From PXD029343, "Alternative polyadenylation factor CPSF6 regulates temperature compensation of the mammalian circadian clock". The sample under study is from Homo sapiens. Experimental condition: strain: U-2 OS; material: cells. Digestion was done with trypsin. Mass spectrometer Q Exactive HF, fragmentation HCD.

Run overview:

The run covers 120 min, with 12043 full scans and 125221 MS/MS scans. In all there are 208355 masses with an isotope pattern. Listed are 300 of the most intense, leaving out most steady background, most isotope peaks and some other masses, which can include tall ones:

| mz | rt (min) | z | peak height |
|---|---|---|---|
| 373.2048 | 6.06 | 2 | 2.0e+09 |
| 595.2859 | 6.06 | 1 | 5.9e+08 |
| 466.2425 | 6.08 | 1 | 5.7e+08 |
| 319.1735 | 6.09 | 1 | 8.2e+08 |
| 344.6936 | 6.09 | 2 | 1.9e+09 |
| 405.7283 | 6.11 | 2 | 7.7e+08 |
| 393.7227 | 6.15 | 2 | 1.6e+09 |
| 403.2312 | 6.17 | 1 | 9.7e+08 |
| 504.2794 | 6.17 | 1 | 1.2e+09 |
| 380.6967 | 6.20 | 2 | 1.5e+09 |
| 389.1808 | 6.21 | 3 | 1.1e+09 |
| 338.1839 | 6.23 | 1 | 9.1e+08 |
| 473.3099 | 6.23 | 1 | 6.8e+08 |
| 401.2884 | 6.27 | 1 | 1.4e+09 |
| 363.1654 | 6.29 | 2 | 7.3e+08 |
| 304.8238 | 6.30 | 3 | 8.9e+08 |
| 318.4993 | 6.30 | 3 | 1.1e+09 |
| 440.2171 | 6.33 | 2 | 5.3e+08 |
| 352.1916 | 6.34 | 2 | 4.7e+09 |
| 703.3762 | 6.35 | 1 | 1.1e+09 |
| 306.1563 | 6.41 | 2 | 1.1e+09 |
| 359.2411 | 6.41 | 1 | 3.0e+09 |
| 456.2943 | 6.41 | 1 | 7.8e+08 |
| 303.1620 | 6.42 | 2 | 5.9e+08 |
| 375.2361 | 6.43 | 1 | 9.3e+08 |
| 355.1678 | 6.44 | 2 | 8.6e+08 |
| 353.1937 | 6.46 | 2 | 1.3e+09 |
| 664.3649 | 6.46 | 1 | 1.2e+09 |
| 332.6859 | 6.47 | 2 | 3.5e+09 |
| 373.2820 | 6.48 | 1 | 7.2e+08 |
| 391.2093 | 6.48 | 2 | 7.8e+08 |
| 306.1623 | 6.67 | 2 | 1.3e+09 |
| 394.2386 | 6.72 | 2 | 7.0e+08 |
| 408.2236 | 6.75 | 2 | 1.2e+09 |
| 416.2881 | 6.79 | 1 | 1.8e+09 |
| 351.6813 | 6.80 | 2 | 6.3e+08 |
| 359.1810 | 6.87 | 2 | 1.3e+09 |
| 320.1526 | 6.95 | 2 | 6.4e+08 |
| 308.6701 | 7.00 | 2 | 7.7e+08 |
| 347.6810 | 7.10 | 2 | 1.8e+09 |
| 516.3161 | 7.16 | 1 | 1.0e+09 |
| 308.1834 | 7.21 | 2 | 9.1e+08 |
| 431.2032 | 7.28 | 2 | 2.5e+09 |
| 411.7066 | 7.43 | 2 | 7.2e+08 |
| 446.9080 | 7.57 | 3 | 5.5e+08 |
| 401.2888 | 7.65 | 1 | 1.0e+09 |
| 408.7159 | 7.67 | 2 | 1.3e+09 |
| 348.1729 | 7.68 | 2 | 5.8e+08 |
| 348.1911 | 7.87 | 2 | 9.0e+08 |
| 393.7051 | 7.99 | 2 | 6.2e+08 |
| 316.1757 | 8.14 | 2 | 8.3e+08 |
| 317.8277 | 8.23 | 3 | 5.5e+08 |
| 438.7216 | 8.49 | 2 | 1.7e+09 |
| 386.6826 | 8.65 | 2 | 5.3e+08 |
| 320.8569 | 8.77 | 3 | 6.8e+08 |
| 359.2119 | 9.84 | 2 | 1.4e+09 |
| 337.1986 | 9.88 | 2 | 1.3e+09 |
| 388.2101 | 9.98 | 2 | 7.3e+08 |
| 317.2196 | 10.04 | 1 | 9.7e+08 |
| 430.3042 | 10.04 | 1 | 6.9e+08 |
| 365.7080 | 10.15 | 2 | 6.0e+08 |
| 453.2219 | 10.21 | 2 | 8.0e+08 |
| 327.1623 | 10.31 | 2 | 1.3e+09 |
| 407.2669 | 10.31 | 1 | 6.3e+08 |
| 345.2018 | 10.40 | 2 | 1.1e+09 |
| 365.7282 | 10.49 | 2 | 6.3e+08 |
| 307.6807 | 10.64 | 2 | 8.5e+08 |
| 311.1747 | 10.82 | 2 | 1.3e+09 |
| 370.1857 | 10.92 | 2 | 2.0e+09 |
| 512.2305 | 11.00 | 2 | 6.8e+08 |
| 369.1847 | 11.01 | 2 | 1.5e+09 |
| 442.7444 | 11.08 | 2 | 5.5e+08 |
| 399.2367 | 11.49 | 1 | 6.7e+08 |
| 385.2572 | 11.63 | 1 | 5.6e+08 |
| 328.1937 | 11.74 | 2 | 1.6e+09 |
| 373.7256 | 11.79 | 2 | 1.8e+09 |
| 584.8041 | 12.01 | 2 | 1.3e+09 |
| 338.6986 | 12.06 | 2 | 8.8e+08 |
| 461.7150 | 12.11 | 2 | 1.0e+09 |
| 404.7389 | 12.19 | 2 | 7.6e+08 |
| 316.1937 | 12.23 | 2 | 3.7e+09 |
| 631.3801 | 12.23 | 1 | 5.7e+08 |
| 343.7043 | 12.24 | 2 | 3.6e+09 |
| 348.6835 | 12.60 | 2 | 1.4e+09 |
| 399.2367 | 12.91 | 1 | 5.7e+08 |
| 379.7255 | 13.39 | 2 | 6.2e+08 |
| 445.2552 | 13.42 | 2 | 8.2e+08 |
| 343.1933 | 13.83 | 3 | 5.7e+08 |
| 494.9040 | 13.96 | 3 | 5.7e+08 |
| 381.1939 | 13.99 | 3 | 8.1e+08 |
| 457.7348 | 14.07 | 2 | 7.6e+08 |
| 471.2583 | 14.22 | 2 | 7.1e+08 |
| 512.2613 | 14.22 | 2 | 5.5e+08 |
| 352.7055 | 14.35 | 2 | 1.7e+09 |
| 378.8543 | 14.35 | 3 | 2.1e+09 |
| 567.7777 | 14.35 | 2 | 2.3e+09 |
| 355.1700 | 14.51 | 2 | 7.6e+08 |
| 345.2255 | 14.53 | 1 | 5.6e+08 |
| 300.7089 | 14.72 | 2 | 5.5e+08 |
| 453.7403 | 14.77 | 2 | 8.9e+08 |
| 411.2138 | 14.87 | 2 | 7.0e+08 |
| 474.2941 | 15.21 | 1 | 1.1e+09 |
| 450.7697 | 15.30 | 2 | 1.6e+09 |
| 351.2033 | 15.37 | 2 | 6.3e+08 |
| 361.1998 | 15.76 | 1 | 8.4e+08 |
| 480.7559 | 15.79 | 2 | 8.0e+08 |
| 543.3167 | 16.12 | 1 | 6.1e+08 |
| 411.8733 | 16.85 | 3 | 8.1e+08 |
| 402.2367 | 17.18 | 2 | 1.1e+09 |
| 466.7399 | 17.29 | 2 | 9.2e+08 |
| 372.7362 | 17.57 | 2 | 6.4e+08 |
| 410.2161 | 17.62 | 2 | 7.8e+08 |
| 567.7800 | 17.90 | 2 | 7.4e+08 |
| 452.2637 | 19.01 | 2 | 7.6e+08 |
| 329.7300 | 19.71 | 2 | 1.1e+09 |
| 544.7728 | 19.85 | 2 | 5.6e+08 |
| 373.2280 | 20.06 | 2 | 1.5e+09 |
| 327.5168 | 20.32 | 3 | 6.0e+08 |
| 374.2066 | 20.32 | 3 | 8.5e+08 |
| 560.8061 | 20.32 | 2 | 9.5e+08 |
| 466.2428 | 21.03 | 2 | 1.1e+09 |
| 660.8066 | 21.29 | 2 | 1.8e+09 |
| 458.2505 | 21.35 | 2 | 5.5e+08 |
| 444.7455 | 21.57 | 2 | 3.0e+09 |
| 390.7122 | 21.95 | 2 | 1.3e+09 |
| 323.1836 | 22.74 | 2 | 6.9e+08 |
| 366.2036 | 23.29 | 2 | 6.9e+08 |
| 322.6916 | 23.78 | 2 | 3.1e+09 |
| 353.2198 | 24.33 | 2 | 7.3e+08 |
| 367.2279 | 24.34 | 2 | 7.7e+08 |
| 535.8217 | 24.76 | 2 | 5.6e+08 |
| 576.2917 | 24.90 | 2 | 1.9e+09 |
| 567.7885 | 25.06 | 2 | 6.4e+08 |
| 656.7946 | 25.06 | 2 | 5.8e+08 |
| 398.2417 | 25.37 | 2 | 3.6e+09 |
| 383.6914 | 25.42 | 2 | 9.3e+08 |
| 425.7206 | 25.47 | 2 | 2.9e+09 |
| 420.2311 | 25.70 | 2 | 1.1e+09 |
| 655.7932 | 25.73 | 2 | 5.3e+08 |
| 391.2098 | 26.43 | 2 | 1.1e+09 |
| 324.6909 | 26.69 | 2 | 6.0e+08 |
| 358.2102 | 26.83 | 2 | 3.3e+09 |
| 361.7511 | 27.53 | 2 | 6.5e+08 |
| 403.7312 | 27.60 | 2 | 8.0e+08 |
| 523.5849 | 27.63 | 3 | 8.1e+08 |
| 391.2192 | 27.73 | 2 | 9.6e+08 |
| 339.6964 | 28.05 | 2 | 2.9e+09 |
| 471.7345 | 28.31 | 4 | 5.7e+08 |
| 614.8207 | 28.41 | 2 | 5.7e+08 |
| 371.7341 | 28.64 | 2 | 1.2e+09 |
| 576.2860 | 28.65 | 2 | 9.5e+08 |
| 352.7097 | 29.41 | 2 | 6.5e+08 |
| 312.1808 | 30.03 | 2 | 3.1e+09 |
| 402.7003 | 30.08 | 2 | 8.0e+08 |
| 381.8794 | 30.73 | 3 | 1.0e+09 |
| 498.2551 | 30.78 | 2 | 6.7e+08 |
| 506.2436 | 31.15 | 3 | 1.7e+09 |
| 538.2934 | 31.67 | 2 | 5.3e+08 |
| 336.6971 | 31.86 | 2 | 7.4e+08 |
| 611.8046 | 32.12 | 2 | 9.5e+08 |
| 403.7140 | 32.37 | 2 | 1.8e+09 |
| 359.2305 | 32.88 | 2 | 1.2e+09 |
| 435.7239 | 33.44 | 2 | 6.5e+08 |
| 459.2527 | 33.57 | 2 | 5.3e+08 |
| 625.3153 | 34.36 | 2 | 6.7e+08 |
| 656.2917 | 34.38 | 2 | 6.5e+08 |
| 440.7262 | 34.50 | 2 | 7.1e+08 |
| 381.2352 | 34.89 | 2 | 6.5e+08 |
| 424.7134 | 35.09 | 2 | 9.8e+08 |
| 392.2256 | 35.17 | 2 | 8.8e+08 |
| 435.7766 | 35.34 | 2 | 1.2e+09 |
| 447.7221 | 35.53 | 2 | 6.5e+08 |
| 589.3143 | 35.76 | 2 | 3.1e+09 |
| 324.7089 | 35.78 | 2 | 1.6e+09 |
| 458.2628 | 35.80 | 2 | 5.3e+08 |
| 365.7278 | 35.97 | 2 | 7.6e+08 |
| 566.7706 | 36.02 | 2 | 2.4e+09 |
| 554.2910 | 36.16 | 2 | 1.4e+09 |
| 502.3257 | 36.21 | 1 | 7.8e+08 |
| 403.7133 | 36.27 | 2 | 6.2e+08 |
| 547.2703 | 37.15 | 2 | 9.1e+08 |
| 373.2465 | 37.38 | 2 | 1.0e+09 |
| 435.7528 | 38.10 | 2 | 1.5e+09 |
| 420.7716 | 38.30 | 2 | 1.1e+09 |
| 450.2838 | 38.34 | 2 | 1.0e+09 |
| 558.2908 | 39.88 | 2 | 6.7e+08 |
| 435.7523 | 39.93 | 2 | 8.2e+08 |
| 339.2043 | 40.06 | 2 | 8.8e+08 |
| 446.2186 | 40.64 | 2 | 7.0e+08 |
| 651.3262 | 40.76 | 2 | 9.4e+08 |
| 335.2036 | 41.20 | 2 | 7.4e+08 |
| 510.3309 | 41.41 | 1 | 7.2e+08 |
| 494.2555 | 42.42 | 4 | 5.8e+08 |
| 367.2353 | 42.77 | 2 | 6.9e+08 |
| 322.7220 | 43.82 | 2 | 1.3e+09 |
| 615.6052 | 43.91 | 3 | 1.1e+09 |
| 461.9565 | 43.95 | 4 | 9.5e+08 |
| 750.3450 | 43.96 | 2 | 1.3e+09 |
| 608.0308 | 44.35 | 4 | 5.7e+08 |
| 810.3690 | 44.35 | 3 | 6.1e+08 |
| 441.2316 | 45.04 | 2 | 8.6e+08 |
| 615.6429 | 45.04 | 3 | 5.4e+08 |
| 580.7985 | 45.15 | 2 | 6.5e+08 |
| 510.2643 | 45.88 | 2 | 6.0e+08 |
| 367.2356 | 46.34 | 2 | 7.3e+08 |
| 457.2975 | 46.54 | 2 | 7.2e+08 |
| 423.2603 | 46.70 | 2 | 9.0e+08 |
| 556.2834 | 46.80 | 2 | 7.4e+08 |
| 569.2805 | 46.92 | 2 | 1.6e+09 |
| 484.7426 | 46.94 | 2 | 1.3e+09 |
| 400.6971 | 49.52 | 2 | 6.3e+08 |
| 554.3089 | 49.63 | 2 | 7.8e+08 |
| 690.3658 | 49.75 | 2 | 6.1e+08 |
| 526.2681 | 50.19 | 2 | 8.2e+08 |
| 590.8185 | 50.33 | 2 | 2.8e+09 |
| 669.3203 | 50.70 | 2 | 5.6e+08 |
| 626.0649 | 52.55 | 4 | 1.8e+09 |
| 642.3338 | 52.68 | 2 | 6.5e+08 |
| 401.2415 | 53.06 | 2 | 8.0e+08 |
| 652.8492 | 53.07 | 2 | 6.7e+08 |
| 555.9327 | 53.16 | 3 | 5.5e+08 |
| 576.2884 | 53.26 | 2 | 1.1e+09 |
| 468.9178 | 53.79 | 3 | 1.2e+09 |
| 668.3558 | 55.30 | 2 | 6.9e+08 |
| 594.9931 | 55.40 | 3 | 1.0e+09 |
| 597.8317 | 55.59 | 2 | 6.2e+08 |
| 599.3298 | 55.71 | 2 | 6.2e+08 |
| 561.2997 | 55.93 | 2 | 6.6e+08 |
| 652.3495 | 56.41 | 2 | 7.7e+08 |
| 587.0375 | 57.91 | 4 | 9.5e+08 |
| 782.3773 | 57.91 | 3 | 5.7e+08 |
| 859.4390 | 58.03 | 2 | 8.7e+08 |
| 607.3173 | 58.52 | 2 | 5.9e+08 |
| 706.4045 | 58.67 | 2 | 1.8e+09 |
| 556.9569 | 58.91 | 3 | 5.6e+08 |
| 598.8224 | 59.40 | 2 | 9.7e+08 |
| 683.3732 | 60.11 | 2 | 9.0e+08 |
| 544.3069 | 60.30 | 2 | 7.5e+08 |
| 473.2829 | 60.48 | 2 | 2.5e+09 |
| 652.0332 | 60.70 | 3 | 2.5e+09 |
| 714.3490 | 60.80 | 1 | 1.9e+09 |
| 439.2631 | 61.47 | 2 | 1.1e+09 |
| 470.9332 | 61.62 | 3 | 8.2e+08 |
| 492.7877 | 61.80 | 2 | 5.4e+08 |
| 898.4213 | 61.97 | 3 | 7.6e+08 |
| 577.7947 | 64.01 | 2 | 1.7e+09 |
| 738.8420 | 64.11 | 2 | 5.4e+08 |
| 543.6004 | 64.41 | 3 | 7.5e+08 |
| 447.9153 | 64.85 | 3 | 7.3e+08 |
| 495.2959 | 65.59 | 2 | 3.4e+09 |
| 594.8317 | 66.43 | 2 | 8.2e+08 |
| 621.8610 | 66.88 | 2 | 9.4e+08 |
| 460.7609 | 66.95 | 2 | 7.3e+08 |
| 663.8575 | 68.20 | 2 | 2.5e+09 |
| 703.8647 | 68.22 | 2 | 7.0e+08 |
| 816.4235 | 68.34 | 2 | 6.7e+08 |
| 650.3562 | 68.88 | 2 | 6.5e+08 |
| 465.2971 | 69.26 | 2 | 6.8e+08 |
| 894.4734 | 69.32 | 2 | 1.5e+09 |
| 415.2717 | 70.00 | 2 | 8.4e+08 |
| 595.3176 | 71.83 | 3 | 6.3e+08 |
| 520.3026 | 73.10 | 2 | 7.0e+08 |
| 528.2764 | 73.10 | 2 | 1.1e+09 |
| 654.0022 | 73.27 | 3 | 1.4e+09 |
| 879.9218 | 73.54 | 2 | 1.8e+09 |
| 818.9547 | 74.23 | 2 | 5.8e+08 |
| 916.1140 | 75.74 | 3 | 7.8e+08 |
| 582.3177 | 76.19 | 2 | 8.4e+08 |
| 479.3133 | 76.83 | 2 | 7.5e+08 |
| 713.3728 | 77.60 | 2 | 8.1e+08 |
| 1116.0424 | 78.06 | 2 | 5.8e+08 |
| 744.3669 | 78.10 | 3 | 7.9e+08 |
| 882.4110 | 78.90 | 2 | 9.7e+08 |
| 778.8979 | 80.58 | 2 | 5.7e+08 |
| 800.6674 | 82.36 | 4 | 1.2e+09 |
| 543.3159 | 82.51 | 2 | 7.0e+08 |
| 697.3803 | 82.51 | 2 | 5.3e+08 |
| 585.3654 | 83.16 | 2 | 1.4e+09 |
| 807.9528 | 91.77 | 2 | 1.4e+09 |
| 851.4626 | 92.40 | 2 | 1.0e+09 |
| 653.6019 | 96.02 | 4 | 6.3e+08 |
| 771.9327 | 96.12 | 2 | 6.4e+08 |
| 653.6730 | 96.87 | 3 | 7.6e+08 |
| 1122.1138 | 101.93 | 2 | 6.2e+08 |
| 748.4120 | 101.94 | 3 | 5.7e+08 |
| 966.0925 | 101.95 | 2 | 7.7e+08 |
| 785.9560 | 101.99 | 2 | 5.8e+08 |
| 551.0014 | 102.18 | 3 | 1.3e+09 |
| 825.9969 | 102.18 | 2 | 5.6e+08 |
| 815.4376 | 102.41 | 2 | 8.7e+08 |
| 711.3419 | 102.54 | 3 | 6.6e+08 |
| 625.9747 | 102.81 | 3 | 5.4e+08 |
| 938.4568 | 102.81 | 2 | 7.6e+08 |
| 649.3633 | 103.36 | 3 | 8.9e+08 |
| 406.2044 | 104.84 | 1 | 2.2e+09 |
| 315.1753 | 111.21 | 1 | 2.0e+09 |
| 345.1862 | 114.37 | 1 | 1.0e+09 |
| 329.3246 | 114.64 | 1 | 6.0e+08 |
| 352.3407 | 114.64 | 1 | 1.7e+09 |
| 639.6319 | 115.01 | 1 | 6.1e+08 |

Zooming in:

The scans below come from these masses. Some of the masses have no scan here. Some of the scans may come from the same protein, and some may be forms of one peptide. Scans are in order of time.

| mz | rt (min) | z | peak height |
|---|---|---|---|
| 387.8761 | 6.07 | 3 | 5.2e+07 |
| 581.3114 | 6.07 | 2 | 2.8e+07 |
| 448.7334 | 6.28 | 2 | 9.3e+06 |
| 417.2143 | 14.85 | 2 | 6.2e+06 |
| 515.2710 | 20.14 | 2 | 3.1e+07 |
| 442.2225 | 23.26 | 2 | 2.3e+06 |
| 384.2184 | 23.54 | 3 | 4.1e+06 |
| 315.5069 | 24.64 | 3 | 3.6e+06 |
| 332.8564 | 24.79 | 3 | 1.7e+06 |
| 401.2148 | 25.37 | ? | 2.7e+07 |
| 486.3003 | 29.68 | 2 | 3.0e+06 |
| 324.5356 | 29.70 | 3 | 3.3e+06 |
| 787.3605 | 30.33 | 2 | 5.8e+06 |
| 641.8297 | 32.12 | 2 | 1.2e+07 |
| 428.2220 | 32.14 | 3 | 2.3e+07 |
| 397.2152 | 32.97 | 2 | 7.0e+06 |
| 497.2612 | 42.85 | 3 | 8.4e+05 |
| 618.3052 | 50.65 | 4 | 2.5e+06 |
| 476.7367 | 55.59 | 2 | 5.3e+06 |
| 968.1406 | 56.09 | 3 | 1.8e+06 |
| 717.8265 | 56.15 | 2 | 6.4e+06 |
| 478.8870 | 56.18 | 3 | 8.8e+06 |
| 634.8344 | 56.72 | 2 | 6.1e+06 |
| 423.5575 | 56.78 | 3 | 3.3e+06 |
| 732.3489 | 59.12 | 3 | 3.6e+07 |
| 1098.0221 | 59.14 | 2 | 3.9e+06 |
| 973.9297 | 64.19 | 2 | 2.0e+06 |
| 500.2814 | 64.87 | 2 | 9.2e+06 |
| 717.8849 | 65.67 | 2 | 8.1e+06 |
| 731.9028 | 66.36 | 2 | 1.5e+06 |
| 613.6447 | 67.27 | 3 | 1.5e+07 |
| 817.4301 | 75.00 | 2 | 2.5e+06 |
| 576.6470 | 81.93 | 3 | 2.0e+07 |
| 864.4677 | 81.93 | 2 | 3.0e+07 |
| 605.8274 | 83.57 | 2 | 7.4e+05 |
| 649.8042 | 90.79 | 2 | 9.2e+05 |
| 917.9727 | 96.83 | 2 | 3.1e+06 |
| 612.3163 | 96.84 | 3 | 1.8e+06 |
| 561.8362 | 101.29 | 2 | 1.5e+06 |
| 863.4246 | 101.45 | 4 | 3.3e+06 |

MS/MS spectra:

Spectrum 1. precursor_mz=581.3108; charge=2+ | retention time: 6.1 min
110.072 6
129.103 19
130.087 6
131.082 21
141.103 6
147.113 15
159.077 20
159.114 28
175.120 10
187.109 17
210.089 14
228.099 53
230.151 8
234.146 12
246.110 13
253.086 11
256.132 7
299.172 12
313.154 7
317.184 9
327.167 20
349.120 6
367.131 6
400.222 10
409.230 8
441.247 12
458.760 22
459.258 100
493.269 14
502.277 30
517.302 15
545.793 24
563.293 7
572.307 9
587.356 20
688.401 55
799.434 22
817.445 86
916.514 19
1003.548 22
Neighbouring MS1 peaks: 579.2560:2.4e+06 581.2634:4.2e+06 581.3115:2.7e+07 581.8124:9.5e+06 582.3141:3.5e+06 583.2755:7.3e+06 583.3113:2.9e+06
Suggested sequence: ASSVETKPGASK
Posterior probability: 99%
Fragment annotation: 129.103: y1-H2O | 130.087: y1-NH3 | 131.082: a2 | 147.113: y1 | 159.077: b2 | 159.114: internal-SV-CO | 187.109: internal-SV | 228.099: b3-H2O | 230.151: internal-TK | 234.146: y2 | 246.110: b3 | 313.154: internal-PGAS | 327.167: b4-H2O | 400.222: y8-H2O²⁺ | 409.230: y8²⁺ | 441.247: y5-H2O | 458.760: y9²⁺ | 459.258: y5 | 493.269: y10-H2O²⁺ | 502.277: y10²⁺ | 545.793: y11²⁺ | 572.307: precursor-H2O²⁺ | 587.356: y6 | 688.401: y7 | 799.434: y8-H2O | 817.445: y8 | 916.514: y9 | 1003.548: y10

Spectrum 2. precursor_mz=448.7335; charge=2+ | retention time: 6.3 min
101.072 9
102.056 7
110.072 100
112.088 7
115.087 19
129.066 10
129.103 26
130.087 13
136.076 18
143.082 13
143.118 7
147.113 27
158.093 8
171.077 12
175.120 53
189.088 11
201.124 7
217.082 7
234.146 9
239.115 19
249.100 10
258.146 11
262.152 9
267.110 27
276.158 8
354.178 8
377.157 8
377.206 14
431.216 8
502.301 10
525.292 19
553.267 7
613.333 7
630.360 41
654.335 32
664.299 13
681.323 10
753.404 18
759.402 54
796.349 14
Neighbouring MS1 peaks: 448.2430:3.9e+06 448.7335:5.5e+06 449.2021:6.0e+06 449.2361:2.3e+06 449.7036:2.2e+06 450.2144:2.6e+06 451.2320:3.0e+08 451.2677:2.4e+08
Suggested sequence: HEQVVER
Posterior probability: 99%
Fragment annotation: 101.072: immonium Q | 102.056: immonium E | 110.072: immonium H | 112.088: immonium R-NH3 | 158.093: y1-NH3 | 175.120: y1 | 239.115: a2 | 249.100: b2-H2O | 267.110: b2 | 377.157: b3-H2O | 502.301: y4 | 613.333: y5-NH3 | 630.360: y5 | 759.402: y6

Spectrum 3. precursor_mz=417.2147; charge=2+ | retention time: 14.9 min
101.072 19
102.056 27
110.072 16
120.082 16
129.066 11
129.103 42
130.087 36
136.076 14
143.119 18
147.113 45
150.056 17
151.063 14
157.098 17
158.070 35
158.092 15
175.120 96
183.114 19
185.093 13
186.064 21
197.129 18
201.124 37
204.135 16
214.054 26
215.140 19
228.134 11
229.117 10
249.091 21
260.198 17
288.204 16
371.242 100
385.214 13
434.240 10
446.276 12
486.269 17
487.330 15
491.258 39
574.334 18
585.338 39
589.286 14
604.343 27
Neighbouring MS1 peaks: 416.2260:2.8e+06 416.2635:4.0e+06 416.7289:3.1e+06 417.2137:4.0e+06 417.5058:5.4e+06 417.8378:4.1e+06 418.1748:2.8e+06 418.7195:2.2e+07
Suggested sequence: TM(ox)VDPVR
Posterior probability: 99%
Fragment annotation: 158.092: y1-NH3 | 175.120: y1 | 185.093: b2-CH4SO | 249.091: b2 | 371.242: y3 | 385.214: precursor-CH4SO²⁺ | 486.269: y4 | 585.338: y5

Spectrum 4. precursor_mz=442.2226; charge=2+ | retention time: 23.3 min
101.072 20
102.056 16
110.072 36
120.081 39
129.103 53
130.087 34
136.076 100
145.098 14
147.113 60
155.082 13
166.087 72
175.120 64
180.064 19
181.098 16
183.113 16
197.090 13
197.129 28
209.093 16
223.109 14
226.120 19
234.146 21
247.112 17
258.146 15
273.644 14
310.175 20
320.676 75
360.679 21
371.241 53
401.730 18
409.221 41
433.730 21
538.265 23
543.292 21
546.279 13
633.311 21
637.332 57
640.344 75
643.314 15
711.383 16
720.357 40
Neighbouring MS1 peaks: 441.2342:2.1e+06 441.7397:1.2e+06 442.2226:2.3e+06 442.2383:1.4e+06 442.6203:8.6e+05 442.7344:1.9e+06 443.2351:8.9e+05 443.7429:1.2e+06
Suggested sequence: VM(ox)VEAYR
Posterior probability: 98%
Fragment annotation: 102.056: immonium E | 136.076: immonium Y | 175.120: y1 | 183.113: b2-CH4SO | 247.112: b2 | 409.221: y3 | 538.265: y4 | 637.332: y5

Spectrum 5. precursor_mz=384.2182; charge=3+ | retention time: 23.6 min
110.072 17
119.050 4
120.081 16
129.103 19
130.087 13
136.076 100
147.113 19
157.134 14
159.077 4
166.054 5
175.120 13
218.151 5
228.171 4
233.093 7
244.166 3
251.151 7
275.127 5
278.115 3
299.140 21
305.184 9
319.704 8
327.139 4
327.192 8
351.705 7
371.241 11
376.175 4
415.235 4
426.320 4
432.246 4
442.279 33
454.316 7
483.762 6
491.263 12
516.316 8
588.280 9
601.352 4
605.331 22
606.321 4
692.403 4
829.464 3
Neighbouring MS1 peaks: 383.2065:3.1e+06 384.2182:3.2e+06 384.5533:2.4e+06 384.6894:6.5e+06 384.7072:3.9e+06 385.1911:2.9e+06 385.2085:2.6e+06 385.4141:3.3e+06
Suggested sequence: AIHHFIEGVK
Posterior probability: 99%
Fragment annotation: 110.072: immonium H | 120.081: immonium F | 129.103: y1-H2O | 130.087: y1-NH3 | 147.113: y1 | 157.134: a2 | 228.171: y2-H2O | 415.235: y7²⁺ | 432.246: y4 | 483.762: y8²⁺ | 606.321: b5 | 692.403: y6 | 829.464: y7

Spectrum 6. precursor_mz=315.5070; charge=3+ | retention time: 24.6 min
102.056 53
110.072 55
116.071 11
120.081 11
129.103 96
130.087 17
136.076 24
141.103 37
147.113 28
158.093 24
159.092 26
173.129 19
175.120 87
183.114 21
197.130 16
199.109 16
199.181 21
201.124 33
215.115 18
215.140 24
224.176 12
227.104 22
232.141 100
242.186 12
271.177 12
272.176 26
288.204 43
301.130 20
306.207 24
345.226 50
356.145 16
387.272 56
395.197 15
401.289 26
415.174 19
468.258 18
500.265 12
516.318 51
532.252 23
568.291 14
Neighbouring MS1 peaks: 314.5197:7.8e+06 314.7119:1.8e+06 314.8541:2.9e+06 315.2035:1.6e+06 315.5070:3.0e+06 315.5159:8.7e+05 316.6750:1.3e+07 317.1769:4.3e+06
Suggested sequence: ILWHTM(ox)K
Posterior probability: 98%
Fragment annotation: 110.072: immonium H | 129.103: y1-H2O | 130.087: y1-NH3 | 147.113: y1 | 159.092: immonium W | 199.181: a2 | 395.197: y3 | 468.258: y4-CH4SO | 532.252: y4

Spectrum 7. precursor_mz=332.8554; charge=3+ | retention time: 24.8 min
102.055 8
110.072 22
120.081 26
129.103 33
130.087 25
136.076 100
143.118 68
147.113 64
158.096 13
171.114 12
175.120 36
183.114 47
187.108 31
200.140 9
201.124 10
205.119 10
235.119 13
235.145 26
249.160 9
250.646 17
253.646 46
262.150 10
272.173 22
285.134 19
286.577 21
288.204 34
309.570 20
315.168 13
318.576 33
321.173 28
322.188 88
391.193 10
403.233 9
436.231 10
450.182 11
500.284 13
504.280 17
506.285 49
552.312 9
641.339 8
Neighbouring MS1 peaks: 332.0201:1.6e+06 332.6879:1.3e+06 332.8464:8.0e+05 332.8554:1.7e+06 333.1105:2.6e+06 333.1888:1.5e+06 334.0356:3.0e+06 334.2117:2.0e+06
Suggested sequence: ILEHLESR
Posterior probability: 90%
Fragment annotation: 102.055: immonium E | 110.072: immonium H | 175.120: y1 | 262.150: y2 | 321.173: y5²⁺ | 391.193: y3 | 504.280: y4 | 641.339: y5

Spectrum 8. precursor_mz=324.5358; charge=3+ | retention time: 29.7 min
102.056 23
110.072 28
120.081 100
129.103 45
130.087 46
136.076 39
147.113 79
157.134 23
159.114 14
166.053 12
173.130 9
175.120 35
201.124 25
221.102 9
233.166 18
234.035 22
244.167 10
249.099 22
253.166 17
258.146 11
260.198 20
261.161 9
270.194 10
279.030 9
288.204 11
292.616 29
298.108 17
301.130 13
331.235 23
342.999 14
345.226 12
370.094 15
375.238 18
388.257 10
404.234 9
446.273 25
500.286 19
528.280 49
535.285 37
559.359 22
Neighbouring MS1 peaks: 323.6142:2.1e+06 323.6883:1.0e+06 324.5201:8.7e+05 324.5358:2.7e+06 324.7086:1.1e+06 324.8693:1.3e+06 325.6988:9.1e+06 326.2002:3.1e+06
Suggested sequence: LREELAIK
Posterior probability: 99%
Fragment annotation: 102.056: immonium E | 129.103: y1-H2O | 130.087: y1-NH3 | 147.113: y1 | 253.166: b2-NH3 | 260.198: y2 | 270.194: b2 | 331.235: y3 | 500.286: a4 | 528.280: b4

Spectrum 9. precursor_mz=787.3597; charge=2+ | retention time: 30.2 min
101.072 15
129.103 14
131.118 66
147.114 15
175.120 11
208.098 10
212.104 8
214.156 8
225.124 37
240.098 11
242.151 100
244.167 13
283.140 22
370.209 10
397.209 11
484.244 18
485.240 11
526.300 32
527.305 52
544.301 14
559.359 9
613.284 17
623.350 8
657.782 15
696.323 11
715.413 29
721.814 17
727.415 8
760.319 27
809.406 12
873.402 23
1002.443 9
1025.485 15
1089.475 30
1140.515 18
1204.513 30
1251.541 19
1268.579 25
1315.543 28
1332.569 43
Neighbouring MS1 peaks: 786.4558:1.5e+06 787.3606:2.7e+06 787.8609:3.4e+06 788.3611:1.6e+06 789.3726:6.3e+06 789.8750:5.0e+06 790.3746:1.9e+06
Suggested sequence: LQQDSEIM(ox)ESSYK
Posterior probability: 99%
Fragment annotation: 101.072: immonium Q | 129.103: y1-H2O | 147.114: y1 | 214.156: a2 | 225.124: b2-NH3 | 242.151: b2 | 370.209: b3 | 397.209: y3 | 484.244: y4 | 485.240: b4 | 613.284: y5 | 657.782: y11-H2O²⁺ | 696.323: y6-CH4SO | 721.814: y12-H2O²⁺ | 760.319: y6 | 809.406: y7-CH4SO | 873.402: y7 | 1002.443: y8 | 1025.485: y9-CH4SO | 1089.475: y9 | 1140.515: y10-CH4SO | 1204.513: y10 | 1315.543: y11-NH3 | 1332.569: y11

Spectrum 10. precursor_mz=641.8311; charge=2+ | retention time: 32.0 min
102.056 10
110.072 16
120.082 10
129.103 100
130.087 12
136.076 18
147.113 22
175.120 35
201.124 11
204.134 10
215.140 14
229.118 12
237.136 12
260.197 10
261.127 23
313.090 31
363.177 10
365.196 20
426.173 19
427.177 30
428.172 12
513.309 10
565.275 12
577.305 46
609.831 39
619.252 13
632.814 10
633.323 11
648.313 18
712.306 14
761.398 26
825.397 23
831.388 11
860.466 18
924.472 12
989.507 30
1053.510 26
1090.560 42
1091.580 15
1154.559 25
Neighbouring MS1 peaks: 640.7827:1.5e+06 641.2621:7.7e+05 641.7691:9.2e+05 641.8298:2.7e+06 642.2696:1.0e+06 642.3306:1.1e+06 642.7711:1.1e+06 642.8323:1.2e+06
Suggested sequence: KTEVLM(ox)ENFR
Posterior probability: 99%
Fragment annotation: 102.056: immonium E | 120.082: immonium F | 175.120: y1 | 565.275: y4 | 609.831: precursor-CH4SO²⁺ | 633.323: precursor-NH3²⁺ | 648.313: y5-CH4SO | 712.306: y5 | 761.398: y6-CH4SO | 825.397: y6 | 860.466: y7-CH4SO | 924.472: y7 | 989.507: y8-CH4SO | 1053.510: y8 | 1090.560: y9-CH4SO | 1154.559: y9

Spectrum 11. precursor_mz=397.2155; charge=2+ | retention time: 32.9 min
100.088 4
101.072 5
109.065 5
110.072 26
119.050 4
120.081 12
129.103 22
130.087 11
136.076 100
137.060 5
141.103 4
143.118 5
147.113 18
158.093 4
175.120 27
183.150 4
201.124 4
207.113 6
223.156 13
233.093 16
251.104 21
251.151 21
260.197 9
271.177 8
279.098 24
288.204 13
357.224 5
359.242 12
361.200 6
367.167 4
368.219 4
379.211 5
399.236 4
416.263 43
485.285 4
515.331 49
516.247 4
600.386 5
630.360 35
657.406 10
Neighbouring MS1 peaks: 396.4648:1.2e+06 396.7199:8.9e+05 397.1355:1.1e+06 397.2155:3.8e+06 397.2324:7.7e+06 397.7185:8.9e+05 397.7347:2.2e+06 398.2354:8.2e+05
Suggested sequence: YDVGAIR
Posterior probability: 99%
Fragment annotation: 136.076: immonium Y | 158.093: y1-NH3 | 175.120: y1 | 251.104: a2 | 271.177: y2-NH3 | 279.098: b2 | 288.204: y2 | 359.242: y3 | 399.236: y4-NH3 | 416.263: y4 | 515.331: y5 | 630.360: y6

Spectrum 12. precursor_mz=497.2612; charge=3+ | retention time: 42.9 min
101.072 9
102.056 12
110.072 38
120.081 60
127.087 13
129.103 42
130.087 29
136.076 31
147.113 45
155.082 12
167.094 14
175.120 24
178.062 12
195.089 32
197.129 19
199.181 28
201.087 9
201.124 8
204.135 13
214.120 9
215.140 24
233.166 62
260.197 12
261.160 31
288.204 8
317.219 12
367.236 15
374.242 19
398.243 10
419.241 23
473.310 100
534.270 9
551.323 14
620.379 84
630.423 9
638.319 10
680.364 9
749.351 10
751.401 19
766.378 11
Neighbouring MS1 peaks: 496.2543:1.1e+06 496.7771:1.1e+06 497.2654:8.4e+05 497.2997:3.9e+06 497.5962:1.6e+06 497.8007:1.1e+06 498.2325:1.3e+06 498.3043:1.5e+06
Suggested sequence: GHFYM(ox)HAGSLLLK
Posterior probability: 90%
Fragment annotation: 110.072: immonium H | 120.081: immonium F | 129.103: y1-H2O | 130.087: y1-NH3 | 136.076: immonium Y | 147.113: y1 | 167.094: a2 | 195.089: b2 | 260.197: y2 | 630.423: y6

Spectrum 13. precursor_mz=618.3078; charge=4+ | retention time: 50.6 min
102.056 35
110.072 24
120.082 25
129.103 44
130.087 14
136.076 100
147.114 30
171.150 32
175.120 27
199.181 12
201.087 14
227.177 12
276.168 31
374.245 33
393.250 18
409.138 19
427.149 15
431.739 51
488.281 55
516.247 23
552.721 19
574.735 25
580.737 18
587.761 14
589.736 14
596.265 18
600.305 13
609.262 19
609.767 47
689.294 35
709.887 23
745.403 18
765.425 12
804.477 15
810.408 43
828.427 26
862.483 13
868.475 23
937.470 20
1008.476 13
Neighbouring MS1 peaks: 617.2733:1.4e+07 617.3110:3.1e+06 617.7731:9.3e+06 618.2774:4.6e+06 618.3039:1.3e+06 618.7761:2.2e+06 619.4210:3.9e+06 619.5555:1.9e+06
Suggested sequence: M(ox)VQGQEYEAGGSVIHPLNLHM(ox)K
Posterior probability: 60%
Lower-ranked matches: other, probability 40%
Fragment annotation: 102.056: immonium E | 110.072: immonium H | 129.103: y1-H2O | 130.087: y1-NH3 | 136.076: immonium Y | 147.114: y1 | 689.294: b6 | 709.887: y13²⁺ | 745.403: y14²⁺ | 804.477: y7-CH4SO | 868.475: y7

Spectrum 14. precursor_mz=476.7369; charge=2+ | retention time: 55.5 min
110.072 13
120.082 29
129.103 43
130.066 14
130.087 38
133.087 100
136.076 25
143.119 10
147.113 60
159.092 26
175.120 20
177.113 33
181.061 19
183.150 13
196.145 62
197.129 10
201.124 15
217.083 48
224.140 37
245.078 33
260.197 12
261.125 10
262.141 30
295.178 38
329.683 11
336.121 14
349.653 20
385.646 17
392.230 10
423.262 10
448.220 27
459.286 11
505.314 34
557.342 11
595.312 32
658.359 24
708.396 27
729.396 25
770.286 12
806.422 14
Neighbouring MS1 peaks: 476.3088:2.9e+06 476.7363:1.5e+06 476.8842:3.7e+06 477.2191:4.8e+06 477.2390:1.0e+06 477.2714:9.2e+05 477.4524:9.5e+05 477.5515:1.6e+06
Suggested sequence: DELGDYLK
Posterior probability: 99%
Fragment annotation: 129.103: y1-H2O | 130.087: y1-NH3 | 136.076: immonium Y | 147.113: y1 | 217.083: a2 | 245.078: b2 | 260.197: y2 | 336.121: internal-GDY | 423.262: y3 | 595.312: y5 | 708.396: y6

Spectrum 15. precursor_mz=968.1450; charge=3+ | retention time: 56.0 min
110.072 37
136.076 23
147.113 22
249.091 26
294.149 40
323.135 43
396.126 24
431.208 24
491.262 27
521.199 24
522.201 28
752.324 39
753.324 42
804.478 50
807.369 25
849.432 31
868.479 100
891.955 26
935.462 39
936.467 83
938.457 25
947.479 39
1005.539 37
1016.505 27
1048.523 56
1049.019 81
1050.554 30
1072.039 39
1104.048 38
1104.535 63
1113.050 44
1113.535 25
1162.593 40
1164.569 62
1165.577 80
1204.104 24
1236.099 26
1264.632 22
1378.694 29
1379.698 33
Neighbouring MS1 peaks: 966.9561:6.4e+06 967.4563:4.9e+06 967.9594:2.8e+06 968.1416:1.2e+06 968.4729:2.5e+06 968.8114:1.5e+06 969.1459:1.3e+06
Suggested sequence: LATM(diox)MVQGQEYEAGGSVIHPLNLHM(ox)K
Posterior probability: 20%
Lower-ranked matches: LATMM(diox)VQGQEYEAGGSVIHPLNLHM(ox)K, probability 15%; other, probability 65%
The peaks do not settle the modification site.
Fragment annotation for the first candidate: 110.072: immonium H | 136.076: immonium Y | 147.113: y1 | 294.149: y2 | 396.126: internal-TM(diox)M | 431.208: y3 | 804.478: y7-CH4SO | 807.369: b7 | 868.479: y7 | 947.479: y17-NH3²⁺ | 1005.539: y8 | 1048.523: y19²⁺ | 1049.019: y19²⁺ isotope | 1104.048: y20-NH3²⁺

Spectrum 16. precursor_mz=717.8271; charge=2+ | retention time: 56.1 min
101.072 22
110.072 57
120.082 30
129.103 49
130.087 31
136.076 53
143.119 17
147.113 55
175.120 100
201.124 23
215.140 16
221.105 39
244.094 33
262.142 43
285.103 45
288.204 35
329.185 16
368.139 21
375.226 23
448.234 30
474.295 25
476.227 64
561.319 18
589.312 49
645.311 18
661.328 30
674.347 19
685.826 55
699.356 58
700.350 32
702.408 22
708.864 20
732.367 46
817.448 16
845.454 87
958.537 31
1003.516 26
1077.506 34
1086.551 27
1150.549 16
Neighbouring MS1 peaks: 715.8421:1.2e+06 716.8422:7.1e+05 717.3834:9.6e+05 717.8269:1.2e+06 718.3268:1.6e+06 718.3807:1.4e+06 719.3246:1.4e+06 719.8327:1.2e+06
Suggested sequence: M(ox)HM(ox)WVEDVLDK
Posterior probability: 99%
Fragment annotation: 110.072: immonium H | 129.103: y1-H2O | 130.087: y1-NH3 | 147.113: y1 | 221.105: b2-CH4SO | 262.142: y2 | 285.103: b2 | 368.139: b3-CH4SO | 375.226: y3 | 474.295: y4 | 685.826: precursor-CH4SO²⁺ | 700.350: y6-H2O | 1003.516: y8 | 1086.551: y9-CH4SO | 1150.549: y9

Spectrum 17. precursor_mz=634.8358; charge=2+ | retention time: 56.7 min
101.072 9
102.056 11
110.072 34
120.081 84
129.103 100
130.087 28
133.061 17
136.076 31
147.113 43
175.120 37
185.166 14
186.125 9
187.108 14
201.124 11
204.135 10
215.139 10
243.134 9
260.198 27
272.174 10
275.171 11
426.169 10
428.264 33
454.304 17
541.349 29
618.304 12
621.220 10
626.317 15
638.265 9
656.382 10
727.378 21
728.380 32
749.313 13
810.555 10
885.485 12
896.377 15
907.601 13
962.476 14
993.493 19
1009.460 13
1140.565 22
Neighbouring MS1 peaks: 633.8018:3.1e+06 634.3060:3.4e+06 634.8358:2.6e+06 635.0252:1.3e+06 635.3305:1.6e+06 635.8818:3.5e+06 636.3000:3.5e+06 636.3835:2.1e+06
Suggested sequence: KFDDENFILK
Posterior probability: 99%
Fragment annotation: 102.056: immonium E | 120.081: immonium F | 129.103: y1-H2O | 130.087: y1-NH3 | 147.113: y1 | 260.198: y2 | 626.317: precursor-NH3²⁺ | 749.313: b6 | 896.377: b7 | 993.493: y8 | 1009.460: b8 | 1140.565: y9

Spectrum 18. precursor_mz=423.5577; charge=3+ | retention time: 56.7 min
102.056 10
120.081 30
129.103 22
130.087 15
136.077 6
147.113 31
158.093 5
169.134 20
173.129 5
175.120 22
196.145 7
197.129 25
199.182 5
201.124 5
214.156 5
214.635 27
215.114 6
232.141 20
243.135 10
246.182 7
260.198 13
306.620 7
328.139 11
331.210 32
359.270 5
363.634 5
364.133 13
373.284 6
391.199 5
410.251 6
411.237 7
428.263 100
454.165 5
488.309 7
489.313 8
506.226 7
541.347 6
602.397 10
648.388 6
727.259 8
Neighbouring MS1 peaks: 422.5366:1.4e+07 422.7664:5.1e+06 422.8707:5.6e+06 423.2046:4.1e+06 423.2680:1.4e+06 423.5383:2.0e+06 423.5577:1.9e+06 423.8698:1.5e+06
Suggested sequence: KFDDENFILK
Posterior probability: 99%
Fragment annotation: 102.056: immonium E | 120.081: immonium F | 129.103: y1-H2O | 130.087: y1-NH3 | 147.113: y1 | 260.198: y2 | 373.284: y3 | 391.199: b3 | 506.226: b4

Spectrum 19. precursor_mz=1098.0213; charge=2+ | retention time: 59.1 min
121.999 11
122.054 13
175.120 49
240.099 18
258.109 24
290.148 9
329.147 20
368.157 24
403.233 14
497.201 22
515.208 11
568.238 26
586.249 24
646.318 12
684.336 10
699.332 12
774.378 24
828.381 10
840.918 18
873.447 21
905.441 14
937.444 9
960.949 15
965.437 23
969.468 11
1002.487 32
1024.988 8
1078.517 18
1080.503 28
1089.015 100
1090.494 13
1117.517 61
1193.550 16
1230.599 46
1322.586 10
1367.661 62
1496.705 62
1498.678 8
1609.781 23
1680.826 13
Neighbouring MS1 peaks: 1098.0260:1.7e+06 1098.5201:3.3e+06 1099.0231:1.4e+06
Suggested sequence: EQQEAIEHIDEVQNEIDR
Posterior probability: 99%
Fragment annotation: 175.120: y1 | 240.099: b2-H2O | 258.109: b2 | 290.148: y2 | 329.147: internal-QEA | 368.157: b3-H2O | 403.233: y3 | 497.201: b4-H2O | 515.208: b4 | 568.238: b5-H2O | 586.249: b5 | 646.318: y5 | 684.336: y11²⁺ | 699.332: b6 | 774.378: y6 | 828.381: b7 | 840.918: y14²⁺ | 873.447: y7 | 905.441: y15²⁺ | 937.444: a8 | 960.949: y16-NH3²⁺ | 965.437: b8 | 969.468: y16²⁺ | 1002.487: y8 | 1024.988: y17-NH3²⁺ | 1078.517: b9 | 1089.015: precursor-H2O²⁺ | 1117.517: y9 | 1193.550: b10 | 1230.599: y10 | 1322.586: b11 | 1367.661: y11 | 1496.705: y12 | 1609.781: y13 | 1680.826: y14

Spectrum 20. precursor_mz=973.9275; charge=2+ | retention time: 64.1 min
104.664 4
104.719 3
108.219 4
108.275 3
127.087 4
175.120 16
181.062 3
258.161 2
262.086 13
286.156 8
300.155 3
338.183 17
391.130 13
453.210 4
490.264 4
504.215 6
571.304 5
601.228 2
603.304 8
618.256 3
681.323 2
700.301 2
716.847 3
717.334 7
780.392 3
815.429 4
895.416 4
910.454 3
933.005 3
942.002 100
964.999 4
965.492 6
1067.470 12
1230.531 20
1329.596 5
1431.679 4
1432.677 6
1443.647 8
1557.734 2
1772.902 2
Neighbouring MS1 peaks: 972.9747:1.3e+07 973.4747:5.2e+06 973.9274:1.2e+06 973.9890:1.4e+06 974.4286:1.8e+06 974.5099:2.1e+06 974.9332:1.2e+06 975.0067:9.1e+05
Suggested sequence: NM(ox)ELNVYGDDVEVDYR
Posterior probability: 99%
Fragment annotation: 175.120: y1 | 262.086: b2 | 338.183: y2 | 391.130: b3 | 453.210: y3 | 490.264: internal-LNVY | 504.215: b4 | 601.228: b5-NH3 | 618.256: b5 | 681.323: y5 | 700.301: b6-NH3 | 780.392: y6 | 895.416: y7 | 1067.470: y9 | 1230.531: y10 | 1329.596: y11 | 1443.647: y12

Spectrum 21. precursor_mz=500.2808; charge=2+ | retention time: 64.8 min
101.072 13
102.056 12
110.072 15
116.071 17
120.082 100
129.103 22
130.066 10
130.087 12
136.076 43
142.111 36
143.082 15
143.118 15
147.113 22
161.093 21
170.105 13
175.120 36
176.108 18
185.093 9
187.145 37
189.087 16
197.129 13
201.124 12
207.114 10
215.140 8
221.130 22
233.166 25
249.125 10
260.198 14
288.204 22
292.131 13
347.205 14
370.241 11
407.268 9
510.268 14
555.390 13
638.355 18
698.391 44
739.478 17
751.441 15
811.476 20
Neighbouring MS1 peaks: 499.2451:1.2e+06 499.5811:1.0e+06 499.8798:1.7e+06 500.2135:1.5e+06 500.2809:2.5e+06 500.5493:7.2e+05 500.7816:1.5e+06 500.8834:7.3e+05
Suggested sequence: STIGAYFLK
Posterior probability: 85%
Lower-ranked matches: other, probability 15%
Fragment annotation: 120.082: immonium F | 129.103: y1-H2O | 130.087: y1-NH3 | 136.076: immonium Y | 147.113: y1 | 161.093: a2 | 189.087: b2 | 260.198: y2 | 292.131: internal-GAY | 407.268: y3 | 698.391: y6 | 811.476: y7

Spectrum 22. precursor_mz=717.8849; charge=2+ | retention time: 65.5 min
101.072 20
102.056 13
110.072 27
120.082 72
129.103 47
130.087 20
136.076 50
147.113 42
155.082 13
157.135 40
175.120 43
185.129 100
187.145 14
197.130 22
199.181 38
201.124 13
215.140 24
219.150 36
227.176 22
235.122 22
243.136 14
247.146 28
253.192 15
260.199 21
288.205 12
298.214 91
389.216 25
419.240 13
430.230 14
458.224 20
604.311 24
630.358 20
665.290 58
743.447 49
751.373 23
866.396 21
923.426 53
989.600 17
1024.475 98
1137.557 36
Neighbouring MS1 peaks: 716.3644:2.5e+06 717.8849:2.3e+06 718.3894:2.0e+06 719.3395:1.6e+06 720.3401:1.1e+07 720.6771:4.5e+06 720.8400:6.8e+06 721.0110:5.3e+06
Suggested sequence: ALLLTGDFSQAGNK
Posterior probability: 99%
Fragment annotation: 101.072: immonium Q | 120.082: immonium F | 129.103: y1-H2O | 130.087: y1-NH3 | 147.113: y1 | 157.135: a2 | 185.129: b2 | 187.145: internal-LT-CO | 197.130: internal-LT-H2O | 199.181: internal-LL-CO | 215.140: internal-LT | 227.176: internal-LL | 298.214: b3 | 389.216: y4 | 604.311: y6 | 751.373: y7 | 866.396: y8 | 923.426: y9 | 1024.475: y10 | 1137.557: y11

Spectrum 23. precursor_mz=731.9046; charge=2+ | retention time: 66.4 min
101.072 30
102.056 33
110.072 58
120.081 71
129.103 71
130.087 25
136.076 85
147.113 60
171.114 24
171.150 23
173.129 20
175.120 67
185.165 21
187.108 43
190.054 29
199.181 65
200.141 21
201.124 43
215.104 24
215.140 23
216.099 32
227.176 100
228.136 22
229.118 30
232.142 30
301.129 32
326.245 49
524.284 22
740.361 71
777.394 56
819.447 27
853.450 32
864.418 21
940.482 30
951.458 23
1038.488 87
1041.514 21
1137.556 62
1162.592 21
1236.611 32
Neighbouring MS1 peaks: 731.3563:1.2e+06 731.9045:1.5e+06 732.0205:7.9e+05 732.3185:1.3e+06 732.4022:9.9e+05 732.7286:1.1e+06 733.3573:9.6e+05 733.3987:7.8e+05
Suggested sequence: LLVVSSSPYLGDGR
Posterior probability: 99%
Fragment annotation: 136.076: immonium Y | 171.114: internal-LG | 175.120: y1 | 187.108: internal-VS | 199.181: a2 | 227.176: b2 | 232.142: y2 | 326.245: b3 | 777.394: y7 | 864.418: y8 | 951.458: y9 | 1038.488: y10 | 1137.556: y11

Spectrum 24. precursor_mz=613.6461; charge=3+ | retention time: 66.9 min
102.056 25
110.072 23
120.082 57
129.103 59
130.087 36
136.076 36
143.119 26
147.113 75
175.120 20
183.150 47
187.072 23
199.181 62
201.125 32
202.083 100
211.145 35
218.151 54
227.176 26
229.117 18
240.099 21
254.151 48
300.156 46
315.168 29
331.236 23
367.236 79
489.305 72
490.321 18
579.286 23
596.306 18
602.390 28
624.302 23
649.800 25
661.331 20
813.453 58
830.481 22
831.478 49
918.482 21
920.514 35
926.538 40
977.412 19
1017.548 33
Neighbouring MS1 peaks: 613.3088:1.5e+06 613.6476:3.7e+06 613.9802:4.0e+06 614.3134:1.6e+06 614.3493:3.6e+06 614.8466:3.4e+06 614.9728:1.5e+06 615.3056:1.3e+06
Suggested sequence: SNILIYM(ox)TGHGGN(deam)GFLK
Posterior probability: 35%
Lower-ranked matches: other, probability 65%
Fragment annotation: 110.072: immonium H | 120.082: immonium F | 129.103: y1-H2O | 130.087: y1-NH3 | 136.076: immonium Y | 147.113: y1 | 202.083: b2 | 315.168: b3 | 649.800: y12²⁺

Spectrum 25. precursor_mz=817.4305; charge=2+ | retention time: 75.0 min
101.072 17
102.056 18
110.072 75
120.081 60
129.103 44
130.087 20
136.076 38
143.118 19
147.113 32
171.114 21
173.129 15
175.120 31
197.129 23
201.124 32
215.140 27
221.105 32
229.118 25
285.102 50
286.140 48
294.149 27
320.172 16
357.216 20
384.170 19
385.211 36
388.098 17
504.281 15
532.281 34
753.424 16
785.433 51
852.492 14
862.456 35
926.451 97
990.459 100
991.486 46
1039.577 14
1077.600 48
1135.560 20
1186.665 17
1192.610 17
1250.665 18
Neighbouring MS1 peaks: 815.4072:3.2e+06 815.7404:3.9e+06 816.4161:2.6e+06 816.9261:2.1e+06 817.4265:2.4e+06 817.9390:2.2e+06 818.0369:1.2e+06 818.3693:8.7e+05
Suggested sequence: HM(ox)VFLGGAVLADIM(ox)K
Posterior probability: 90%
Fragment annotation: 110.072: immonium H | 120.081: immonium F | 129.103: y1-H2O | 130.087: y1-NH3 | 147.113: y1 | 221.105: b2-CH4SO | 285.102: b2 | 294.149: y2 | 320.172: b3-CH4SO | 384.170: b3 | 785.433: precursor-CH4SO²⁺

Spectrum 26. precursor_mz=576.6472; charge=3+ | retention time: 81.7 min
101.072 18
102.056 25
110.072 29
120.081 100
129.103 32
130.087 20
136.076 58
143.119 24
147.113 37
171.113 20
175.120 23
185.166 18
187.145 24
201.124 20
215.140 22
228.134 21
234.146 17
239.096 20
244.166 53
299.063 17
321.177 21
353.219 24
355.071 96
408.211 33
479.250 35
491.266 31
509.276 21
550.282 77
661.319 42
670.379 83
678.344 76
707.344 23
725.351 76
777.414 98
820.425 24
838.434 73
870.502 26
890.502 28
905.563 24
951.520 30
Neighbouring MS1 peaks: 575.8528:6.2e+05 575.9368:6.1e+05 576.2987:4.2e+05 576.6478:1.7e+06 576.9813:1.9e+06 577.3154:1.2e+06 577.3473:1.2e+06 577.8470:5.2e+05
Suggested sequence: PAGPSVSELIVQAASSSK
Posterior probability: 99%
Fragment annotation: 101.072: immonium Q | 102.056: immonium E | 129.103: y1-H2O | 130.087: y1-NH3 | 147.113: y1 | 228.134: internal-VQ | 234.146: y2 | 321.177: y3 | 408.211: y4 | 479.250: y5 | 491.266: b6-H2O | 509.276: b6 | 550.282: y6 | 661.319: y7-NH3 | 678.344: y7 | 707.344: b8-H2O | 725.351: b8 | 777.414: y8 | 820.425: b9-H2O | 838.434: b9 | 890.502: y9 | 951.520: b10

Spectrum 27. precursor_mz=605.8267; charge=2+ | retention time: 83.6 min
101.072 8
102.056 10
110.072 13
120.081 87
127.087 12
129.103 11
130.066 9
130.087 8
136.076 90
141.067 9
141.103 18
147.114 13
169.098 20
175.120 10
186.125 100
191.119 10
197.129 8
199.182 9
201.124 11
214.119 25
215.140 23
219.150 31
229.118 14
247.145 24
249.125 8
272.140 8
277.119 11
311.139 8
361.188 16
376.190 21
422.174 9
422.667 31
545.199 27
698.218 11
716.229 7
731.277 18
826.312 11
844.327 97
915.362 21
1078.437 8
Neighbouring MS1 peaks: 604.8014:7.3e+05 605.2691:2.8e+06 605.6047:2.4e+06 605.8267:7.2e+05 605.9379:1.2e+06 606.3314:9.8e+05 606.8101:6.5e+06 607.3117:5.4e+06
Suggested sequence: EIFSVLDLM(ox)K
Posterior probability: 60%
Lower-ranked matches: other, probability 40%
Fragment annotation: 102.056: a1 | 120.081: immonium F | 129.103: y1-H2O | 130.087: y1-NH3 | 147.114: y1 | 215.140: a2 | 277.119: y2-NH3

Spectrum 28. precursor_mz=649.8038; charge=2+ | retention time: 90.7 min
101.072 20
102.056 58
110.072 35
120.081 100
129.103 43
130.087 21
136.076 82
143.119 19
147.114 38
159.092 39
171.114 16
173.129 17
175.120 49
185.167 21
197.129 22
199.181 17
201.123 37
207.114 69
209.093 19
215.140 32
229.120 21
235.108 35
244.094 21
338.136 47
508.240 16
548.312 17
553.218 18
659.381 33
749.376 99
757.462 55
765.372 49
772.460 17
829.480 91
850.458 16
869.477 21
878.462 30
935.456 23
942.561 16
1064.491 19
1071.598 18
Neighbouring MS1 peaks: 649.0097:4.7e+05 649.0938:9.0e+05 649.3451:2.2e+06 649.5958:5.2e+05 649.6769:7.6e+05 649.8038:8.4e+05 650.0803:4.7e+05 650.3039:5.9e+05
Suggested sequence: SFEWPWQYR
Posterior probability: 98%
Fragment annotation: 101.072: immonium Q | 102.056: immonium E | 120.081: immonium F | 136.076: immonium Y | 159.092: immonium W | 175.120: y1 | 207.114: a2 | 235.108: b2 | 749.376: y5 | 935.456: y6 | 1064.491: y7

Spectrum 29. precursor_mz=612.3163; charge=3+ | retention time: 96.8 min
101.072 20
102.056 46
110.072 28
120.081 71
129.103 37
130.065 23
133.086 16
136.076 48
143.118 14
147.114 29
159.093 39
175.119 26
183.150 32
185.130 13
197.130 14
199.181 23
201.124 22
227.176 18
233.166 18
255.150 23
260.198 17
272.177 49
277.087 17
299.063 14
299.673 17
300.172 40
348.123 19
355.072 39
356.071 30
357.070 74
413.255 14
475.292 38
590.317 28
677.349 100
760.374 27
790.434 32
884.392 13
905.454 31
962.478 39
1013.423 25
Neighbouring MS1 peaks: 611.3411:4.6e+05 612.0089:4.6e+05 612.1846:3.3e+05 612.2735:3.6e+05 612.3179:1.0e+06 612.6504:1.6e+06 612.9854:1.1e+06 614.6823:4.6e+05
Suggested sequence: WLLAEM(ox)LGDLSDSQLK
Posterior probability: 99%
Fragment annotation: 101.072: immonium Q | 102.056: immonium E | 129.103: y1-H2O | 147.114: y1 | 159.093: immonium W | 260.198: y2 | 272.177: a2 | 300.172: b2 | 348.123: internal-AEM(ox) | 413.255: b3 | 475.292: y4 | 590.317: y5 | 677.349: y6 | 760.374: b6 | 790.434: y7 | 905.454: y8 | 962.478: y9

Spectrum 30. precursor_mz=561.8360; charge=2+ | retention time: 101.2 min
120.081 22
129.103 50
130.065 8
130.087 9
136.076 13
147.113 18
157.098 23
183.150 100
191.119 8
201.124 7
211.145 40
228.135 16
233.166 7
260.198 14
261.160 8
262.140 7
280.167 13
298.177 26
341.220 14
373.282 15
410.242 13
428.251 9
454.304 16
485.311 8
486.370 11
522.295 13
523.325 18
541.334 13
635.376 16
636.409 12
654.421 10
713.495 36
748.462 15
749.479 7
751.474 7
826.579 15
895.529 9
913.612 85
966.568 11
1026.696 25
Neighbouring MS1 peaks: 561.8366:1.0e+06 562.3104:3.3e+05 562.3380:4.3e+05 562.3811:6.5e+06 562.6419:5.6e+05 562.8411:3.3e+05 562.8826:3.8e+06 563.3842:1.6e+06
Suggested sequence: GVAFILFLDK
Posterior probability: 99%
Fragment annotation: 120.081: immonium F | 129.103: a2 | 130.087: y1-NH3 | 147.113: y1 | 157.098: b2 | 228.135: b3 | 262.140: y2 | 522.295: y4 | 635.376: y5 | 748.462: y6 | 895.529: y7 | 966.568: y8

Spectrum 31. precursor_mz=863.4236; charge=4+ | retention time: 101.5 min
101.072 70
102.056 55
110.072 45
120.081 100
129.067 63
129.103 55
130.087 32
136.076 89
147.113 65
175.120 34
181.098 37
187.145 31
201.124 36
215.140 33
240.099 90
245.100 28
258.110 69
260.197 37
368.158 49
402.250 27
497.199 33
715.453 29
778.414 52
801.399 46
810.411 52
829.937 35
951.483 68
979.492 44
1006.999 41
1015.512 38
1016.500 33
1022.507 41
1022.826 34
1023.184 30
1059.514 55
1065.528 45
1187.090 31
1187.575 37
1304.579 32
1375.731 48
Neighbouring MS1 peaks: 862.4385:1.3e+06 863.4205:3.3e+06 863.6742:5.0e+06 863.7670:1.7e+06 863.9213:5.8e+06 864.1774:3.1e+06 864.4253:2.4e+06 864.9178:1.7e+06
Suggested sequence: EQQEAIEHIDEVQNEIDRLN(deam)EQASEEILK
Posterior probability: 65%
Lower-ranked matches: EQQEAIEHIDEVQNEIDRLNEQ(deam)ASEEILK, probability 10%; other, probability 25%
The peaks do not settle the modification site.
Fragment annotation for the first candidate: 101.072: immonium Q | 102.056: a1 | 110.072: immonium H | 129.103: y1-H2O | 130.087: y1-NH3 | 147.113: y1 | 187.145: y3²⁺ | 240.099: b2-H2O | 258.110: b2 | 260.197: y2 | 368.158: b3-H2O | 497.199: b4-H2O | 829.937: y14²⁺ | 951.483: y16²⁺ | 979.492: y25³⁺ | 1006.999: y17-NH3²⁺ | 1015.512: y17²⁺ | 1022.507: y26³⁺ | 1187.090: y20²⁺ | 1304.579: b11-H2O

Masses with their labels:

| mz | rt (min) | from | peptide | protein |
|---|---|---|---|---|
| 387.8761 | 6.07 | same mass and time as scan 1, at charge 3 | ASSVETKPGASK | H1-1 |
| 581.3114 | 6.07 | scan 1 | ASSVETKPGASK | H1-1 |
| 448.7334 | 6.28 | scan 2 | HEQVVER | SPC24 |
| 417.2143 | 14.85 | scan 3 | TM(ox)VDPVR | SURF1 |
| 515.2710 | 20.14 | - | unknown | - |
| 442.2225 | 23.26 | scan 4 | VM(ox)VEAYR | GOLGA3 |
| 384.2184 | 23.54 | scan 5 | AIHHFIEGVK | IFIT2 |
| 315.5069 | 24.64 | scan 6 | ILWHTM(ox)K | RANBP2 |
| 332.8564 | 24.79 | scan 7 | ILEHLESR | DPH1 |
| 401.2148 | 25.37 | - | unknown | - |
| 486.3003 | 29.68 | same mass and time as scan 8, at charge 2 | LREELAIK | GOLGA3 |
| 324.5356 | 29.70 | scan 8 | LREELAIK | GOLGA3 |
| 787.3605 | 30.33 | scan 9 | LQQDSEIM(ox)ESSYK | PIGK |
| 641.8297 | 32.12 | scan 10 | KTEVLM(ox)ENFR | RUVBL1 |
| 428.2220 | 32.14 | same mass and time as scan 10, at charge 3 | KTEVLM(ox)ENFR | RUVBL1 |
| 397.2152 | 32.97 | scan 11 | YDVGAIR | RANBP2 (or a close relative) |
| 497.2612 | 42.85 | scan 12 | GHFYM(ox)HAGSLLLK | RANBP2 (or a close relative) |
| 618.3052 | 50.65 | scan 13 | M(ox)VQGQEYEAGGSVIHPLNLHM(ox)K (uncertain) | PCYOX1, if the peptide is right |
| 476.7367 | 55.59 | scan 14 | DELGDYLK | MRPL46 |
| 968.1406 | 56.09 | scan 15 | LATM(diox)MVQGQEYEAGGSVIHPLNLHM(ox)K (only a guess) | PCYOX1, if the peptide is right |
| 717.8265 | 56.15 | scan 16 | M(ox)HM(ox)WVEDVLDK | PCYOX1 |
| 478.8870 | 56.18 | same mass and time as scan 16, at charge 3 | M(ox)HM(ox)WVEDVLDK | PCYOX1 |
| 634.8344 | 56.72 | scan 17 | KFDDENFILK | PPIE |
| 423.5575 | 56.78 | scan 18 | KFDDENFILK | PPIE |
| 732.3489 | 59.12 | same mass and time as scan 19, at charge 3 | EQQEAIEHIDEVQNEIDR | SET (or a close relative) |
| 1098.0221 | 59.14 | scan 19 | EQQEAIEHIDEVQNEIDR | SET (or a close relative) |
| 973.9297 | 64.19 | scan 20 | NM(ox)ELNVYGDDVEVDYR | PIGK |
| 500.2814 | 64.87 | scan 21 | STIGAYFLK | - |
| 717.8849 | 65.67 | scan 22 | ALLLTGDFSQAGNK | MRPL46 |
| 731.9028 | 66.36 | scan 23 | LLVVSSSPYLGDGR | MROH1 |
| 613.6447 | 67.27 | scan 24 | SNILIYM(ox)TGHGGN(deam)GFLK (only a guess) | PIGK, if the peptide is right |
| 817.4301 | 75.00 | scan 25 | HM(ox)VFLGGAVLADIM(ox)K | ACTR2 |
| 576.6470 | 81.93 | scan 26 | PAGPSVSELIVQAASSSK | H1-1 |
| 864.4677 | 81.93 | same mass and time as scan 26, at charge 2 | PAGPSVSELIVQAASSSK | H1-1 |
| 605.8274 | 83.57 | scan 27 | EIFSVLDLM(ox)K (uncertain) | TCP11L1, if the peptide is right |
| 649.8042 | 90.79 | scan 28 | SFEWPWQYR | VPS25 |
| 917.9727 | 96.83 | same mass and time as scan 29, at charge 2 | WLLAEM(ox)LGDLSDSQLK | EIF3K |
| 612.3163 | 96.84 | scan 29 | WLLAEM(ox)LGDLSDSQLK | EIF3K |
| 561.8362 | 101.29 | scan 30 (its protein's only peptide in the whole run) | GVAFILFLDK | ZCRB1 (rests on one peptide) |
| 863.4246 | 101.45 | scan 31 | EQQEAIEHIDEVQNEIDRLN(deam)EQASEEILK (uncertain) | SET, if the peptide is right |

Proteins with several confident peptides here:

- Scans 1 and 26: 2 peptides of Histone H1.1 (H1-1, Q02539). These scans cover residues 38-55 and 114-125 of its 215 residues.
- Scans 4 and 8: 2 peptides of Golgin subfamily A member 3 (GOLGA3, Q08378). These scans cover residues 813-820 and 850-856 of its 1498 residues.
- Scans 6, 11 and 12: 3 peptides of E3 SUMO-protein ligase RanBP2 (RANBP2, P49792). These scans cover residues 287-299, 422-428 and 2960-2966 of its 3224 residues. 2 of the peptides could also come from a close relative.
- Scans 9 and 20: 2 peptides of GPI-anchor transamidase (PIGK, Q92643). These scans cover residues 107-122 and 319-331 of its 395 residues. Scan 24 may belong here too.
- Scans 14 and 22: 2 peptides of Large ribosomal subunit protein mL46 (MRPL46, Q9H2W6). These scans cover residues 236-249 and 258-265 of its 279 residues.